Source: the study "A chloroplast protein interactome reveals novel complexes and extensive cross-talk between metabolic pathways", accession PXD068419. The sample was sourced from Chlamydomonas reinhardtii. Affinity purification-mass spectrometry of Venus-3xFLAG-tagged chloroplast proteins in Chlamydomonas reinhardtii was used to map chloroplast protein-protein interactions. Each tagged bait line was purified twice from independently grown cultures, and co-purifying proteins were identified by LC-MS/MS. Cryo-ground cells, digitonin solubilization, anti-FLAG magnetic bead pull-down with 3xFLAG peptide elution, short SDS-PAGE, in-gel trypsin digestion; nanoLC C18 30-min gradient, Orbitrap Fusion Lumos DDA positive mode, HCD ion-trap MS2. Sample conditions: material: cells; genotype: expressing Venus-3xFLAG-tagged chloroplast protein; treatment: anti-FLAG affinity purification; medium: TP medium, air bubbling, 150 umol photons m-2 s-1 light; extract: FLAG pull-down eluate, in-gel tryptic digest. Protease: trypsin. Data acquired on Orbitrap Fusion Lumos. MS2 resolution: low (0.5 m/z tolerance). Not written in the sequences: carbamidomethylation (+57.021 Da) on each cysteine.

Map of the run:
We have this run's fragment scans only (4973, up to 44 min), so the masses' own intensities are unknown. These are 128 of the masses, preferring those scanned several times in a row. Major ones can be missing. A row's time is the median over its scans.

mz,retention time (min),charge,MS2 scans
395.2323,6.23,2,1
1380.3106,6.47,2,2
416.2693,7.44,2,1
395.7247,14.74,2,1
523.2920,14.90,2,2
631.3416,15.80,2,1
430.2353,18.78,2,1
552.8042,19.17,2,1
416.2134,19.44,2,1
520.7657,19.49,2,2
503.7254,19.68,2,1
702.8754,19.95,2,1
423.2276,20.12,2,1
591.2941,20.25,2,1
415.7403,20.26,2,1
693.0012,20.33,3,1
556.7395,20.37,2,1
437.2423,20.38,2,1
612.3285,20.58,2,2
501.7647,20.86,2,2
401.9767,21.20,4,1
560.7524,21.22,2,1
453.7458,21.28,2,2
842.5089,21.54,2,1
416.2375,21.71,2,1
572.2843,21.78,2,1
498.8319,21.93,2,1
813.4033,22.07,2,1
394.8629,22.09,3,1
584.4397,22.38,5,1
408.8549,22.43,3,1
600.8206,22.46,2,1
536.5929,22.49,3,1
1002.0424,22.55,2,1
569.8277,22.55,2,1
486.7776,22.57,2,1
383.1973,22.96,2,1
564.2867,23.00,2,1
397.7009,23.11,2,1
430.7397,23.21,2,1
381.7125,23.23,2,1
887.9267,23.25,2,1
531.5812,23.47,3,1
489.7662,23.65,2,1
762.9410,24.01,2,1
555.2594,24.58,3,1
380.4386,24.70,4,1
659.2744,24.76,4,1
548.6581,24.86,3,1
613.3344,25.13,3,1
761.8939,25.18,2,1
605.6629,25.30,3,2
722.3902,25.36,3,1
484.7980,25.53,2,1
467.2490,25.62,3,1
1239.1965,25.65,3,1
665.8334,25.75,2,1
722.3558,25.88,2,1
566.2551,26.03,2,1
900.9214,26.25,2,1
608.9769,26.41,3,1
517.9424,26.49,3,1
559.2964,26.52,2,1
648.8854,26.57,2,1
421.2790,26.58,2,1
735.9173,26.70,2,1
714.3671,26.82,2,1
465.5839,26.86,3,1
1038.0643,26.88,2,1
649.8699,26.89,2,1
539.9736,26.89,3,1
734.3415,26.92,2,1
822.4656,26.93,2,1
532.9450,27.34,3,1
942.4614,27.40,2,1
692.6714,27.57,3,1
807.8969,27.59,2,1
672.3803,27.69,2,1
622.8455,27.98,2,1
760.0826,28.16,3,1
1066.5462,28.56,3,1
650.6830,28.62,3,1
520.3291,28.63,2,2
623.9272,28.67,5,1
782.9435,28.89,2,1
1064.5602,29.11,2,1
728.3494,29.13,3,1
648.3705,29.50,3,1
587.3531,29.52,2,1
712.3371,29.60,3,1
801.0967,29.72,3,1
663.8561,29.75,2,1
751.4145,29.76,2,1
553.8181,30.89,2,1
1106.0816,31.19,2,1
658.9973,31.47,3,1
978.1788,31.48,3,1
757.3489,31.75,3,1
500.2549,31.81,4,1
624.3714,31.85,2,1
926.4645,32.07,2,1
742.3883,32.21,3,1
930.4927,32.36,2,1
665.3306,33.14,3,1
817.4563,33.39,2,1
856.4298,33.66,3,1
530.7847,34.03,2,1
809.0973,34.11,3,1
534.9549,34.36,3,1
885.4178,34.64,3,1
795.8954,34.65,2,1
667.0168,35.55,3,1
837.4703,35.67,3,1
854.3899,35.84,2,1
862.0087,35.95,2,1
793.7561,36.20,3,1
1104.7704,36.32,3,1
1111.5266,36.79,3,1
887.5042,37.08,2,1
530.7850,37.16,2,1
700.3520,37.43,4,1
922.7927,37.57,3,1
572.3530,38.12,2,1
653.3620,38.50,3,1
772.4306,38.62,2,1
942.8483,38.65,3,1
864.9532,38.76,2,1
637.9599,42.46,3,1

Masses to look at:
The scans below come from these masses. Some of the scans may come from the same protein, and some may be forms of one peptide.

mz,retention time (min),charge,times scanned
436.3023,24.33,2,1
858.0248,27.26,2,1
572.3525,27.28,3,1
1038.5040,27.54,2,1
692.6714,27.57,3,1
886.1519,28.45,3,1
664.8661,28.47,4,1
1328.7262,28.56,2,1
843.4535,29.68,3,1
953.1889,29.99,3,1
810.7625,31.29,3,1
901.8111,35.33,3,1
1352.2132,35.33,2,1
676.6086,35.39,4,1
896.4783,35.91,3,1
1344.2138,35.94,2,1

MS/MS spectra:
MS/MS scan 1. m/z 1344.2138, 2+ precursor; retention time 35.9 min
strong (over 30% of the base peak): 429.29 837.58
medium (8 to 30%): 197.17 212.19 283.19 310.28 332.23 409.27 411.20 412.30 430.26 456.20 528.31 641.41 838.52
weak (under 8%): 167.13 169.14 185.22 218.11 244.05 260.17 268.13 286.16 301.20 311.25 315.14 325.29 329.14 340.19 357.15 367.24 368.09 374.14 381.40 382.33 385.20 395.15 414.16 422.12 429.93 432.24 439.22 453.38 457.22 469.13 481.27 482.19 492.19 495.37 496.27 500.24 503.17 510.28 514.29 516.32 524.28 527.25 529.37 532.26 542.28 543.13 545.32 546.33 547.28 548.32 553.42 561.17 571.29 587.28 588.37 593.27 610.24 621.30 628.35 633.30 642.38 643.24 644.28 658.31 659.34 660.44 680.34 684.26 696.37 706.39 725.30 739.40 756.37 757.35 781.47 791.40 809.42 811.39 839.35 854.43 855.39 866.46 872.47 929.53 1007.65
Fragment assignments: 218.11 is y2, 332.23 is y3, 429.29 is y4, 528.31 is y5, 641.41 is y6, 837.58 is y8, 1007.65 is y10, 286.16 is b3, 545.32 is b6, 872.47 is b9, 929.53 is b10, 315.14 is y3-NH3, 411.20 is y4-H2O, 412.30 is y4-NH3, 510.28 is y5-H2O, 197.17 is b2-H2O, 268.13 is b3-H2O, 456.20 is b5-H2O, 527.25 is b6-H2O, 756.37 is b8-NH3, 854.43 is b9-H2O, 855.39 is b9-NH3, 457.22 is b5-H2O 13C, 529.37 is y5 13C, 838.52 is y8 13C
Ranking:
1) ITAMGANNVGINEFTFGIPVLVPNAK | 0.90
Source protein: Small ribosomal subunit protein uS2c (rps2, A0A218N8X3)

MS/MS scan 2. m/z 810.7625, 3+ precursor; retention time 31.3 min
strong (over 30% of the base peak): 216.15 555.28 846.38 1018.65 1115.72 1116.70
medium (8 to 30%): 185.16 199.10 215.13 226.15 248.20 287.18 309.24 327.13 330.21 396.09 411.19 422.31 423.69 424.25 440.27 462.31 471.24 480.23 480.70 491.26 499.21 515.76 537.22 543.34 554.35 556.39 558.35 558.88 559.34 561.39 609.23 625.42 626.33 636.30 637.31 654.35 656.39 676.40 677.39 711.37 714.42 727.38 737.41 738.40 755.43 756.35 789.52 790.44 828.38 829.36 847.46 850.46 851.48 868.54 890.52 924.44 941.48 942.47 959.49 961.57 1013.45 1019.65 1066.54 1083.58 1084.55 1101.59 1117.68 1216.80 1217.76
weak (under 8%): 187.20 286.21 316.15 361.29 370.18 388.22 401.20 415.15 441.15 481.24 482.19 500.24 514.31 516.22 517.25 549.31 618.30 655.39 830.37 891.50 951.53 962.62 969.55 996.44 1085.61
Fragment assignments: 248.20 is y2, 361.29 is y3, 462.31 is y4, 561.39 is y5, 676.40 is y6, 789.52 is y7, 890.52 is y8, 961.57 is y9, 1018.65 is y10, 1115.72 is y11, 558.35 is y11^2, 1216.80 is y12, 216.15 is b2, 287.18 is b3, 388.22 is b4, 618.30 is b6, 846.38 is b8, 959.49 is b9, 1101.59 is b11, 543.34 is y5-H2O, 199.10 is b2-NH3, 370.18 is b4-H2O, 499.21 is b5-H2O, 828.38 is b8-H2O, 829.36 is b8-NH3, 941.48 is b9-H2O, 942.47 is b9-NH3, 1013.45 is b10-NH3, 1084.55 is b11-NH3, 677.39 is y6 13C, 790.44 is y7 13C, 830.37 is b8-NH3 13C, 847.46 is b8 13C, 891.50 is y8 13C, 962.62 is y9 13C, 1019.65 is y10 13C, 1085.61 is b11-NH3 13C, 1116.70 is y11 13C, 1217.76 is y12 13C
Ranking:
1) TNATETNNLAALTPGATLDVTITK | 0.99
Source protein: Small ribosomal subunit protein uS2c (rps2, A0A218N8X3)

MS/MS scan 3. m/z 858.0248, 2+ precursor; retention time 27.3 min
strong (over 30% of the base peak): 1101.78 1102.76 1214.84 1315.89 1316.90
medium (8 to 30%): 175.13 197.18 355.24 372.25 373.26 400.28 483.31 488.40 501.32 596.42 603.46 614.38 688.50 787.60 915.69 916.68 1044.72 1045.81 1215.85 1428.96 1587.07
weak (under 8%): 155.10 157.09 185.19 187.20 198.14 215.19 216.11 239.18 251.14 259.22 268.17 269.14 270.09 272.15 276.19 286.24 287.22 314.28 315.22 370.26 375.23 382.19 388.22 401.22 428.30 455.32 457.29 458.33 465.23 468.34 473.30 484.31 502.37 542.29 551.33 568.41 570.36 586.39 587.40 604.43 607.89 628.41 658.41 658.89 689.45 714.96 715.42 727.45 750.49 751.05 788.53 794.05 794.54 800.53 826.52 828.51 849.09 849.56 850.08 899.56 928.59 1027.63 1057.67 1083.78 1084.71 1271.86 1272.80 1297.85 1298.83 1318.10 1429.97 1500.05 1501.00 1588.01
Fragment assignments: 175.13 is y1, 276.19 is y2, 375.23 is y3, 488.40 is y4, 587.40 is y5, 688.50 is y6, 787.60 is y7, 915.69 is y8, 1044.72 is y9, 1101.78 is y10, 1214.84 is y11, 1315.89 is y12, 1428.96 is y13, 1500.05 is y14, 750.49 is y14^2, 1587.07 is y15, 794.05 is y15^2, 287.22 is b3, 400.28 is b4, 501.32 is b5, 614.38 is b6, 800.53 is b8, 928.59 is b9, 157.09 is y1-H2O, 570.36 is y5-NH3, 1083.78 is y10-H2O, 1084.71 is y10-NH3, 1297.85 is y12-H2O, 269.14 is b3-H2O, 483.31 is b5-H2O, 596.42 is b6-H2O, 372.25 is a4, 473.30 is a5, 586.39 is a6, 849.09 is p-H2O^2, 401.22 is b4 13C, 502.37 is b5 13C, 689.45 is y6 13C, 788.53 is y7 13C, 916.68 is y8 13C, 1045.81 is y9 13C, 1102.76 is y10 13C, 1215.85 is y11 13C, 1316.90 is y12 13C, 1429.97 is y13 13C, 1501.00 is y14 13C, 1588.01 is y15 13C
Ranking:
1) KSAITIGEKVTVLVTR | 0.99
Source protein: Small ribosomal subunit protein uS2c (rps2, A0A218N8X3)

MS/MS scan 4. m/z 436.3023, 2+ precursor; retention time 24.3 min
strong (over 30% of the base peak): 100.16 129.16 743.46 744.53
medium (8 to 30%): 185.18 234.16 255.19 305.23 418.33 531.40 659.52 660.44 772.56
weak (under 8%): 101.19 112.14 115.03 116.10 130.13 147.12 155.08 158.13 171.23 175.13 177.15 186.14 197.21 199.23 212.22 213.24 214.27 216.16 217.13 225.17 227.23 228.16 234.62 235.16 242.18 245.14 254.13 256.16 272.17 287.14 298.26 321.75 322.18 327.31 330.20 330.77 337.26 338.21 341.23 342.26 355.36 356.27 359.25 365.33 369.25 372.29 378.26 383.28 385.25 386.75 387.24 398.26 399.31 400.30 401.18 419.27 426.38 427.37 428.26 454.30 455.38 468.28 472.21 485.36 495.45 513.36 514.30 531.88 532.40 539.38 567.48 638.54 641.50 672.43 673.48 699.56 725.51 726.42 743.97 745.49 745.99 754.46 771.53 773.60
Fragment assignments: 147.12 is y1, 234.16 is y2, 305.23 is y3, 418.33 is y4, 531.40 is y5, 659.52 is y6, 772.56 is y7, 213.24 is b2, 341.23 is b3, 454.30 is b4, 725.51 is b7, 129.16 is y1-H2O, 216.16 is y2-H2O, 513.36 is y5-H2O, 641.50 is y6-H2O, 185.18 is a2, 426.38 is a4, 419.27 is y4 13C, 455.38 is b4 13C, 514.30 is y5-H2O 13C, 660.44 is y6 13C, 726.42 is b7 13C, 773.60 is y7 13C
Ranking:
1) VLKILASK | 0.99
Source protein: Small ribosomal subunit protein uS2c (rps2, A0A218N8X3)

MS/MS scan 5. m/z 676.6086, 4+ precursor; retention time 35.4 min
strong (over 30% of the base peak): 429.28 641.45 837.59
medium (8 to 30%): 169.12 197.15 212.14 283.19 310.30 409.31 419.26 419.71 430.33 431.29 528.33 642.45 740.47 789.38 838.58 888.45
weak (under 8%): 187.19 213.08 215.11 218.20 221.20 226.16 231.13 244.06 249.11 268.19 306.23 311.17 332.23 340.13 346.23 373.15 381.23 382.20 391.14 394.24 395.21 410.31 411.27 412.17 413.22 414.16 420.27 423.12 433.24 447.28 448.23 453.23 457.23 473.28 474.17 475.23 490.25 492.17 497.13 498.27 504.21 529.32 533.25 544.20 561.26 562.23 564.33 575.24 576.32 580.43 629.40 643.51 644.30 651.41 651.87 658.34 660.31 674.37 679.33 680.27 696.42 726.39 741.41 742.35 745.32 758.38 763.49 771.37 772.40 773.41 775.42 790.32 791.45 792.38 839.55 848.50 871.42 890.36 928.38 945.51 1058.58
Compared with scan 1, this peptide measures about 15.99 Da heavier. Recurring here: that scan's y2, y3, y4, y5, y6 and y8. Shifted by that mass: scan 1's b6 to 561.26, b9 to 888.45, b10 to 945.51.
Fragment assignments: 218.20 is y2, 332.23 is y3, 429.28 is y4, 528.33 is y5, 641.45 is y6, 740.47 is y7, 837.59 is y8, 419.26 is y8^2, 215.11 is b2, 433.24 is b4, 490.25 is b5, 561.26 is b6, 789.38 is b8, 888.45 is b9, 945.51 is b10, 1058.58 is b11, 197.15 is b2-H2O, 268.19 is b3-H2O, 658.34 is b7-NH3, 771.37 is b8-H2O, 772.40 is b8-NH3, 187.19 is a2, 430.33 is y4 13C, 529.32 is y5 13C, 562.23 is b6 13C, 642.45 is y6 13C, 741.41 is y7 13C, 773.41 is b8-NH3 13C, 790.32 is b8 13C, 838.58 is y8 13C
Ranking:
1) ITAM[Oxidation]GANNVGINEFTFGIPVLVPNAK | 0.99
Source protein: Small ribosomal subunit protein uS2c (rps2, A0A218N8X3)

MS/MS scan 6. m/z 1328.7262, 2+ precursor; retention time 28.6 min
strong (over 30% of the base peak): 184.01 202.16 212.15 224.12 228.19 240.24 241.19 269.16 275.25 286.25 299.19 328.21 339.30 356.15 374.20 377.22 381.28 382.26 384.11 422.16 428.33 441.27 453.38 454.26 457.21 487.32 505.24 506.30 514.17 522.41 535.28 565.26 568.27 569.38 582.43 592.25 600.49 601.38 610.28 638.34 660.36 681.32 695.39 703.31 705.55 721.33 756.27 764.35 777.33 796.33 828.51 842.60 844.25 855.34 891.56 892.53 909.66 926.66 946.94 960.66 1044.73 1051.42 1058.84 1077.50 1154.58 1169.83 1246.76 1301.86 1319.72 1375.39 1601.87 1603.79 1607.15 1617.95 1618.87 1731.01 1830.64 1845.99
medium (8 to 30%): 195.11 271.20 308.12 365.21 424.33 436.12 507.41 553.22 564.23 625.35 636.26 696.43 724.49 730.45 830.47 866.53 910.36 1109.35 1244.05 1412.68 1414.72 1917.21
Fragment assignments: 275.25 is y2, 374.20 is y3, 487.32 is y4, 600.49 is y5, 842.60 is y7, 1169.83 is y10, 1617.95 is y14, 1731.01 is y15, 1845.99 is y16, 1917.21 is y17, 1244.05 is y23^2, 382.26 is b4, 1601.87 is b16, 582.43 is y5-H2O, 365.21 is b4-NH3, 553.22 is b6-NH3, 610.28 is b7-NH3, 240.24 is a3, 1319.72 is p-H2O^2, 1618.87 is y14 13C
Ranking:
1) LGPNSTGIADLGNNYNNVNKLIVKK | 0.99
Source protein: Small ribosomal subunit protein uS2c (rps2, A0A218N8X3)

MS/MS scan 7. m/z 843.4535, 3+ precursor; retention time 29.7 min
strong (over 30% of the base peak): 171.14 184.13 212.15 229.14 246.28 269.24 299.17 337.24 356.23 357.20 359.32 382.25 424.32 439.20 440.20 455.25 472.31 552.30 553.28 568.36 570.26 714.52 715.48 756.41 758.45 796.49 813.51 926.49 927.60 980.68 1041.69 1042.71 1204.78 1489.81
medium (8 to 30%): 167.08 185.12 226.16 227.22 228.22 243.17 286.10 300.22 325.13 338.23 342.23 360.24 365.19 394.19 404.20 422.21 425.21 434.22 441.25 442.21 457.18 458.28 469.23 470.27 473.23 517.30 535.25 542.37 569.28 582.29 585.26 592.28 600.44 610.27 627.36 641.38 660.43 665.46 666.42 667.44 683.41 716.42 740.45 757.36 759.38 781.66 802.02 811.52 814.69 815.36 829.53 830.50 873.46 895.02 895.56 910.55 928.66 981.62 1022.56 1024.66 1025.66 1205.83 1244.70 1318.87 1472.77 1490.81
Against scan 6, the neutral mass is about 128.10 Da lighter. Recurring here: scan 6's b4. Shifted by that mass: scan 6's y3 to 246.28 (y2 here), y4 to 359.32 (y3 here), y5 to 472.31 (y4 here), y7 to 714.52 (y6 here), y10 to 1041.69 (y9 here).
Fragment assignments: 246.28 is y2, 359.32 is y3, 472.31 is y4, 600.44 is y5, 714.52 is y6, 813.51 is y7, 927.60 is y8, 1041.69 is y9, 1204.78 is y10, 1318.87 is y11, 1489.81 is y13, 802.02 is y14^2, 535.25 is y14^3, 895.02 is y16^2, 171.14 is b2, 382.25 is b4, 469.23 is b5, 570.26 is b6, 627.36 is b7, 740.45 is b8, 811.52 is b9, 926.49 is b10, 228.22 is y2-H2O, 342.23 is y3-NH3, 910.55 is y8-NH3, 1024.66 is y9-NH3, 1472.77 is y13-NH3, 365.19 is b4-NH3, 552.30 is b6-H2O, 553.28 is b6-NH3, 610.27 is b7-NH3, 1022.56 is b11-NH3, 715.48 is y6 13C, 814.69 is y7 13C, 928.66 is y8 13C, 1025.66 is y9-NH3 13C, 1042.71 is y9 13C, 1205.83 is y10 13C, 1490.81 is y13 13C
Ranking:
1) LGPNSTGIADLGNNYNNVNKLIVK | 0.99
Source protein: Small ribosomal subunit protein uS2c (rps2, A0A218N8X3)

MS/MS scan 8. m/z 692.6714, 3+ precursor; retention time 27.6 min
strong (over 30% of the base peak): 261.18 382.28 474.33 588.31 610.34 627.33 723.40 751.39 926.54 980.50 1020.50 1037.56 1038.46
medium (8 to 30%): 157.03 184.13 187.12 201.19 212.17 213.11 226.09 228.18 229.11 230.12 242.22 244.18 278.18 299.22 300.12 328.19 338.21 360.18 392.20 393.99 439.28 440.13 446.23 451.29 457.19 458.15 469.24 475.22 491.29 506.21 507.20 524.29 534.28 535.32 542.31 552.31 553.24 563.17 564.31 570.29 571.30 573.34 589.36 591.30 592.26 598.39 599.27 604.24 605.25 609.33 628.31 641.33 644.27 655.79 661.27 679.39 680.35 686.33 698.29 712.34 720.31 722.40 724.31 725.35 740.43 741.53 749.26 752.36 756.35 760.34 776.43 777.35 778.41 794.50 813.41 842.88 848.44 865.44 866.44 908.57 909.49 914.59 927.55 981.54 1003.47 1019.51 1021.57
Fragment assignments: 261.18 is y2, 360.18 is y3, 474.33 is y4, 588.31 is y5, 751.39 is y6, 866.44 is y7, 980.50 is y8, 1037.56 is y9, 382.28 is b4, 469.24 is b5, 570.29 is b6, 627.33 is b7, 740.43 is b8, 926.54 is b10, 244.18 is y2-NH3, 1019.51 is y9-H2O, 1020.50 is y9-NH3, 451.29 is b5-H2O, 552.31 is b6-H2O, 609.33 is b7-H2O, 610.34 is b7-NH3, 722.40 is b8-H2O, 723.40 is b8-NH3, 589.36 is y5 13C, 628.31 is b7 13C, 724.31 is b8-NH3 13C, 741.53 is b8 13C, 752.36 is y6 13C, 927.55 is b10 13C, 981.54 is y8 13C, 1021.57 is y9-NH3 13C, 1038.46 is y9 13C
Ranking:
1) LGPNSTGIADLGNN[Deamidated]YNNVNK | 0.50
2) LGPNSTGIADLGN[Deamidated]NYNNVNK | 0.40
3) LGPNSTGIADLGNNYN[Deamidated]NVNK | 0.05
Source protein: Small ribosomal subunit protein uS2c (rps2, A0A218N8X3)

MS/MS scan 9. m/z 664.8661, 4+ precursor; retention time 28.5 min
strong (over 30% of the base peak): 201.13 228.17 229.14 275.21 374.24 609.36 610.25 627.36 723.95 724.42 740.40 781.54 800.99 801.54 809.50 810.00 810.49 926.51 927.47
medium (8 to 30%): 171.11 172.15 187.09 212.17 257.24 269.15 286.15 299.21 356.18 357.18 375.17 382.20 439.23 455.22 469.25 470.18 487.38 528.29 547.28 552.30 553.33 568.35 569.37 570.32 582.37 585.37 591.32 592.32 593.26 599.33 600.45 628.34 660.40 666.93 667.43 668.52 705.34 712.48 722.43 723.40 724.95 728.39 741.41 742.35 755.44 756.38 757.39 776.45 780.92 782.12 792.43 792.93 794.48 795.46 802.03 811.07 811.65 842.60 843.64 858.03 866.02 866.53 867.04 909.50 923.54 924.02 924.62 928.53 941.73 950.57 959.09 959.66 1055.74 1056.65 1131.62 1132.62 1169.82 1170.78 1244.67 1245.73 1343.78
The same neutral mass as scan 6, in a different charge state and at about the same time. Shared peaks include scan 6's b4, y2, y3, y4, y5, y7 and y10.
Fragment assignments: 275.21 is y2, 374.24 is y3, 487.38 is y4, 600.45 is y5, 842.60 is y7, 941.73 is y8, 1055.74 is y9, 1169.82 is y10, 585.37 is y10^2, 666.93 is y11^2, 724.42 is y12^2, 780.92 is y13^2, 809.50 is y14^2, 866.02 is y15^2, 923.54 is y16^2, 959.09 is y17^2, 171.11 is b2, 382.20 is b4, 469.25 is b5, 570.32 is b6, 627.36 is b7, 740.40 is b8, 926.51 is b10, 801.54 is b16^2, 257.24 is y2-H2O, 924.62 is y8-NH3, 552.30 is b6-H2O, 609.36 is b7-H2O, 722.43 is b8-H2O, 723.40 is b8-NH3, 599.33 is a7, 660.40 is p-H2O^4, 375.17 is y3 13C, 628.34 is b7 13C, 741.41 is b8 13C, 843.64 is y7 13C, 927.47 is b10 13C, 1056.65 is y9 13C, 1170.78 is y10 13C
Ranking:
1) LGPNSTGIADLGNNYNNVNKLIVKK | 0.99
Source protein: Small ribosomal subunit protein uS2c (rps2, A0A218N8X3)

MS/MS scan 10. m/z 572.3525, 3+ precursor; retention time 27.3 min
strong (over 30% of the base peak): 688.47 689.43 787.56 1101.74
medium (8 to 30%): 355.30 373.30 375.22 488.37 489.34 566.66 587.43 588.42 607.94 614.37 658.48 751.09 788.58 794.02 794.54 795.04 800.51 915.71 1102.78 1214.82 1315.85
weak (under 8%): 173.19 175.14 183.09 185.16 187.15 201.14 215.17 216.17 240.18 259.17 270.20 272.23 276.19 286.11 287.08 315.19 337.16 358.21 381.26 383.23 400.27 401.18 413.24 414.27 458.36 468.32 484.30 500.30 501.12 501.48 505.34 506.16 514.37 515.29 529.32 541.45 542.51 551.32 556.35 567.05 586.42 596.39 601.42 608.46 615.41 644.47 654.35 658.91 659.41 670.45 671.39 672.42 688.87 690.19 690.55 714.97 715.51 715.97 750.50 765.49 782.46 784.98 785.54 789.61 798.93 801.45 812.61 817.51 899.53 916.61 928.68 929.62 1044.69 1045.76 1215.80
Same neutral mass as scan 3, in a different charge state and at about the same time. The peaks in common include scan 3's y7, y8, y9, y10, y11, y12, y14^2 and y15^2.
Fragment assignments: 175.14 is y1, 276.19 is y2, 375.22 is y3, 488.37 is y4, 587.43 is y5, 688.47 is y6, 787.56 is y7, 915.71 is y8, 458.36 is y8^2, 1044.69 is y9, 1101.74 is y10, 1214.82 is y11, 607.94 is y11^2, 1315.85 is y12, 658.48 is y12^2, 714.97 is y13^2, 750.50 is y14^2, 794.02 is y15^2, 400.27 is b4, 800.51 is b8, 928.68 is b9, 670.45 is y6-H2O, 270.20 is b3-NH3, 484.30 is b5-NH3, 596.39 is b6-H2O, 782.46 is b8-H2O, 614.37 is b6 or b12^2, 566.66 is p-H2O^3, 489.34 is y4 13C, 588.42 is y5 13C, 788.58 is y7 13C, 801.45 is b8 13C, 916.61 is y8 13C, 1045.76 is y9 13C, 1102.78 is y10 13C, 1215.80 is y11 13C
Ranking:
1) KSAITIGEKVTVLVTR | 0.99
Source protein: Small ribosomal subunit protein uS2c (rps2, A0A218N8X3)

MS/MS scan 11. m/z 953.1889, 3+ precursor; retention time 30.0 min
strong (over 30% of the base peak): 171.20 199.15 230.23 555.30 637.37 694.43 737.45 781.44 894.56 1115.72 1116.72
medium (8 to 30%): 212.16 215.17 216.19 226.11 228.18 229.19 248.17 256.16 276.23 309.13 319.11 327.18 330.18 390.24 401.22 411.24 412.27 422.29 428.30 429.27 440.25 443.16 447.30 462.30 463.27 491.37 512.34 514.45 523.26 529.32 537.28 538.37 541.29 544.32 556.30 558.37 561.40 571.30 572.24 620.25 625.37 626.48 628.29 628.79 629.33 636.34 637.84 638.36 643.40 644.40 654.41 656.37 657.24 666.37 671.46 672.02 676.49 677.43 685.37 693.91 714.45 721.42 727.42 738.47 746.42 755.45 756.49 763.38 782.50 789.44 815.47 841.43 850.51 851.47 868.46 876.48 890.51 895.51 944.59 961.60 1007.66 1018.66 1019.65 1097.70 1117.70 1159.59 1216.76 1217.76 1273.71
Against scan 2, the neutral mass is about 427.28 Da heavier. Shared peaks include scan 2's y5, y6, y7, y8, y9, y10, y11 and y12. Moved by the same mass: that scan's b2 to 643.40 (b6 here), b3 to 714.45 (b7 here), b4 to 815.47 (b8 here), b8 to 1273.71 (b12 here).
Fragment assignments: 248.17 is y2, 462.30 is y4, 561.40 is y5, 676.49 is y6, 789.44 is y7, 890.51 is y8, 961.60 is y9, 1018.66 is y10, 1115.72 is y11, 1216.76 is y12, 199.15 is b2, 428.30 is b4, 529.32 is b5, 643.40 is b6, 714.45 is b7, 815.47 is b8, 944.59 is b9, 1159.59 is b11, 1273.71 is b12, 637.37 is b12^2, 693.91 is b13^2, 230.23 is y2-H2O, 1097.70 is y11-H2O, 512.34 is b5-NH3, 171.20 is a2, 677.43 is y6 13C, 1019.65 is y10 13C, 1116.72 is y11 13C, 1217.76 is y12 13C
Ranking:
1) VVTKTNATETNNLAALTPGATLDVTITK | 0.99
Source protein: Small ribosomal subunit protein uS2c (rps2, A0A218N8X3)

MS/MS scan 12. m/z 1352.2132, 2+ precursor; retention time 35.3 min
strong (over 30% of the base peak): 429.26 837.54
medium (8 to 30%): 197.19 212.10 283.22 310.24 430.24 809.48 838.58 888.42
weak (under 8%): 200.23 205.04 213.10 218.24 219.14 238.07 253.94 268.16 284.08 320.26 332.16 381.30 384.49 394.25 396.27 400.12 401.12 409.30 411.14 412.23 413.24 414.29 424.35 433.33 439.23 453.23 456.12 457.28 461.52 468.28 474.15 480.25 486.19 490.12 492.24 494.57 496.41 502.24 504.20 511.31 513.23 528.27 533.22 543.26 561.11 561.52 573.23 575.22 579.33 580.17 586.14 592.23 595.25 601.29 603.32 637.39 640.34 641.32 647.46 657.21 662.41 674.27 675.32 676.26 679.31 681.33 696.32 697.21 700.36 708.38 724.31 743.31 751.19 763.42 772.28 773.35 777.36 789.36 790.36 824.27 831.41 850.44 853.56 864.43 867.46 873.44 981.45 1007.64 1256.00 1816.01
Same neutral mass as scan 5, in a different charge state and at about the same time. Recurring here: scan 5's b4, b8, b9, y2, y3, y4, y5 and y8.
Fragment assignments: 218.24 is y2, 332.16 is y3, 429.26 is y4, 528.27 is y5, 837.54 is y8, 1007.64 is y10, 1816.01 is y17, 433.33 is b4, 675.32 is b7, 789.36 is b8, 888.42 is b9, 200.23 is y2-H2O, 412.23 is y4-NH3, 511.31 is y5-NH3, 197.19 is b2-H2O, 268.16 is b3-H2O, 543.26 is b6-H2O, 772.28 is b8-NH3, 533.22 is a6, 430.24 is y4 13C, 838.58 is y8 13C
Ranking:
1) ITAM[Oxidation]GANNVGINEFTFGIPVLVPNAK | 0.99
Source protein: Small ribosomal subunit protein uS2c (rps2, A0A218N8X3)

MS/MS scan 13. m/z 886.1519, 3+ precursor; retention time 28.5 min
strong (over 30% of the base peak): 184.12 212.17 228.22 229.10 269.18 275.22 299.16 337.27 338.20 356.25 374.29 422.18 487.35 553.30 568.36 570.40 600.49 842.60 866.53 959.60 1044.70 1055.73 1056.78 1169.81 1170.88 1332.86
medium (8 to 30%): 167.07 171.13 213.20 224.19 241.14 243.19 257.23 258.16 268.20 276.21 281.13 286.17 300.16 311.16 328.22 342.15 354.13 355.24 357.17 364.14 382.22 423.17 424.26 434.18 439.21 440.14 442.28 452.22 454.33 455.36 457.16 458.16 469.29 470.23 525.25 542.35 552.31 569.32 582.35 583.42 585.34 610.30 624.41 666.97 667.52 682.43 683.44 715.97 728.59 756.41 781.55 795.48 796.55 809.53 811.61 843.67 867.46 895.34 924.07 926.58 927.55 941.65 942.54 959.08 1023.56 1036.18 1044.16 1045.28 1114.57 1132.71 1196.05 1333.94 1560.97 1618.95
The same neutral mass as scan 9, at another charge and at about the same time. Shared peaks include scan 9's y5, y7, y8, y9, y10, y11^2, y14^2 and y17^2.
Fragment assignments: 275.22 is y2, 374.29 is y3, 487.35 is y4, 600.49 is y5, 728.59 is y6, 842.60 is y7, 941.65 is y8, 1055.73 is y9, 1169.81 is y10, 1332.86 is y11, 666.97 is y11^2, 1560.97 is y13, 809.53 is y14^2, 959.08 is y17^2, 1044.16 is y19^2, 171.13 is b2, 268.20 is b3, 382.22 is b4, 469.29 is b5, 570.40 is b6, 811.61 is b9, 926.58 is b10, 257.23 is y2-H2O, 356.25 is y3-H2O, 583.42 is y5-NH3, 452.22 is b5-NH3, 552.31 is b6-H2O, 553.30 is b6-NH3, 542.35 is a6, 843.67 is y7 13C, 1056.78 is y9 13C, 1170.88 is y10 13C, 1333.94 is y11 13C
Ranking:
1) LGPNSTGIADLGNNYNNVNKLIVKK | 0.99
Source protein: Small ribosomal subunit protein uS2c (rps2, A0A218N8X3)

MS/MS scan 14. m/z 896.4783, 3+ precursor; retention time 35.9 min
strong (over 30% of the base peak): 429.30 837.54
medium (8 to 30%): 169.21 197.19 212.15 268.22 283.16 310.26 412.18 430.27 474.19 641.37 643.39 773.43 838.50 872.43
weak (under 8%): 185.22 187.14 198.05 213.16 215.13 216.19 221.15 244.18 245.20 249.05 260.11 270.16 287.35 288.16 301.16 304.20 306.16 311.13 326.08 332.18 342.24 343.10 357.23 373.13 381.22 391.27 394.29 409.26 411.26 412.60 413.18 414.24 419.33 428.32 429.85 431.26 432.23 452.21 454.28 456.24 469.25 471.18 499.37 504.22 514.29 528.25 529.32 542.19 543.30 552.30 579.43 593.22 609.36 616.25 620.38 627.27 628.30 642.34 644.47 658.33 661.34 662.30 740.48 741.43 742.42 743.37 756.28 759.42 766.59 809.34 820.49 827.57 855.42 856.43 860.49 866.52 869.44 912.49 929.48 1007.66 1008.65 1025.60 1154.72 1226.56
Same neutral mass as scan 1, in a different charge state and at about the same time. Recurring here: scan 1's b9, b10, y3, y4, y6, y8 and y10.
Fragment assignments: 332.18 is y3, 429.30 is y4, 641.37 is y6, 740.48 is y7, 837.54 is y8, 1007.66 is y10, 1154.72 is y11, 215.13 is b2, 474.19 is b5, 773.43 is b8, 872.43 is b9, 929.48 is b10, 643.39 is b13^2, 411.26 is y4-H2O, 412.18 is y4-NH3, 820.49 is y8-NH3, 197.19 is b2-H2O, 268.22 is b3-H2O, 456.24 is b5-H2O, 855.42 is b9-NH3, 187.14 is a2, 838.50 is y8 13C, 856.43 is b9-NH3 13C
Ranking:
1) ITAMGANNVGINEFTFGIPVLVPNAK | 0.99
Source protein: Small ribosomal subunit protein uS2c (rps2, A0A218N8X3)

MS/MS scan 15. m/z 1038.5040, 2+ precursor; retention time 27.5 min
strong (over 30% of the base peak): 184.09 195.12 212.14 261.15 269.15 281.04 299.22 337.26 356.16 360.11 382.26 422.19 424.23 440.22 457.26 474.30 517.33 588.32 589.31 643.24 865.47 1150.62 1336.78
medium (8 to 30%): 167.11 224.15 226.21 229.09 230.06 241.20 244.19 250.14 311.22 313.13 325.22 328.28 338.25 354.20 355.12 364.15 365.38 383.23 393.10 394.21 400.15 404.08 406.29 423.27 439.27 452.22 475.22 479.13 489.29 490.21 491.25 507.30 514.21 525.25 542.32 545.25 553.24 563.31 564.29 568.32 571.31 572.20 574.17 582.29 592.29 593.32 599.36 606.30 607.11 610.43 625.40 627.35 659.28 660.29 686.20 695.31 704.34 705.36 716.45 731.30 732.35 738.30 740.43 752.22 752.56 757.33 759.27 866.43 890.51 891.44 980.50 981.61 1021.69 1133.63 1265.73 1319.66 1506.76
Fragment assignments: 261.15 is y2, 360.11 is y3, 589.31 is y5, 866.43 is y7, 980.50 is y8, 1150.62 is y10, 1265.73 is y11, 1336.78 is y12, 1506.76 is y14, 382.26 is b4, 627.35 is b7, 740.43 is b8, 244.19 is y2-NH3, 457.26 is y4-H2O, 571.31 is y5-H2O, 1319.66 is y12-NH3, 250.14 is b3-H2O, 364.15 is b4-H2O, 452.22 is b5-NH3, 553.24 is b6-NH3, 354.20 is a4, 542.32 is a6, 599.36 is a7, 981.61 is y8 13C
Ranking:
1) LGPNSTGIADLGNNYNN[Deamidated]VNK | 0.45
2) LGPNSTGIADLGNNYN[Deamidated]NVNK | 0.45
Source protein: Small ribosomal subunit protein uS2c (rps2, A0A218N8X3)

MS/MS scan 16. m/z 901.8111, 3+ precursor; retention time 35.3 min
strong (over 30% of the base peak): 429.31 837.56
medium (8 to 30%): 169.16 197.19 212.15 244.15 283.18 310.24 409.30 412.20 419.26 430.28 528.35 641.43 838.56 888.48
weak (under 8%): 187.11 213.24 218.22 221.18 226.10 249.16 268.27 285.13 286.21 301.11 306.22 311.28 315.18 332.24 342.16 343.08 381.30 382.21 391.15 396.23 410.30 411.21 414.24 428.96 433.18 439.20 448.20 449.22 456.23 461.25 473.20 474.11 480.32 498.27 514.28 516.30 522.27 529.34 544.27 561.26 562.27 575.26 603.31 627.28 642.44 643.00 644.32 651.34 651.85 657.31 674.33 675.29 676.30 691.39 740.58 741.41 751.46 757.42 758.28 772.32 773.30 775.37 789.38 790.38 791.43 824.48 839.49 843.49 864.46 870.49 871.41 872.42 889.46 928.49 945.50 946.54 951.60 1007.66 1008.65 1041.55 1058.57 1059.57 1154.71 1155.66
Same neutral mass as scan 12, at another charge and at about the same time. The peaks in common include scan 12's b8, b9, y2, y3, y4, y5, y8 and y10.
Fragment assignments: 218.22 is y2, 332.24 is y3, 429.31 is y4, 528.35 is y5, 641.43 is y6, 740.58 is y7, 837.56 is y8, 419.26 is y8^2, 1007.66 is y10, 1154.71 is y11, 433.18 is b4, 561.26 is b6, 675.29 is b7, 789.38 is b8, 888.48 is b9, 945.50 is b10, 1058.57 is b11, 412.20 is y4-NH3, 197.19 is b2-H2O, 657.31 is b7-H2O, 772.32 is b8-NH3, 870.49 is b9-H2O, 928.49 is b10-NH3, 1041.55 is b11-NH3, 430.28 is y4 13C, 529.34 is y5 13C, 838.56 is y8 13C, 889.46 is b9 13C, 946.54 is b10 13C, 1008.65 is y10 13C, 1059.57 is b11 13C
Ranking:
1) ITAM[Oxidation]GANNVGINEFTFGIPVLVPNAK | 0.99
Source protein: Small ribosomal subunit protein uS2c (rps2, A0A218N8X3)

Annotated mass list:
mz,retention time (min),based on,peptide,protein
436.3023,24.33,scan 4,VLKILASK,rps2
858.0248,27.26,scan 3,KSAITIGEKVTVLVTR,rps2
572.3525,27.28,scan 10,KSAITIGEKVTVLVTR,rps2
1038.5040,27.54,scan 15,LGPNSTGIADLGNNYNN[Deamidated]VNK (site uncertain),rps2
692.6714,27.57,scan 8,LGPNSTGIADLGNN[Deamidated]YNNVNK (site uncertain),rps2
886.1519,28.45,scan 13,LGPNSTGIADLGNNYNNVNKLIVKK,rps2
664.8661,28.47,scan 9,LGPNSTGIADLGNNYNNVNKLIVKK,rps2
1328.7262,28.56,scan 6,LGPNSTGIADLGNNYNNVNKLIVKK,rps2
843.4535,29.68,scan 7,LGPNSTGIADLGNNYNNVNKLIVK,rps2
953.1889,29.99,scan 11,VVTKTNATETNNLAALTPGATLDVTITK,rps2
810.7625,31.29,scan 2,TNATETNNLAALTPGATLDVTITK,rps2
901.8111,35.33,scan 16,ITAM[Oxidation]GANNVGINEFTFGIPVLVPNAK,rps2
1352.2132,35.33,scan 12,ITAM[Oxidation]GANNVGINEFTFGIPVLVPNAK,rps2
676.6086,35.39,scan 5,ITAM[Oxidation]GANNVGINEFTFGIPVLVPNAK,rps2
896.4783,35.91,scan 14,ITAMGANNVGINEFTFGIPVLVPNAK,rps2
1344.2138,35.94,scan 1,ITAMGANNVGINEFTFGIPVLVPNAK,rps2

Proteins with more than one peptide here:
- Scans 1, 2, 3, 4, 5, 6, 7, 8, 9, 10, 11, 12, 13, 14, 15 and 16: 8 peptides of Small ribosomal subunit protein uS2c (rps2, A0A218N8X3). These scans cover residues 39-64, 73-80 and 90-157 of its 910 residues.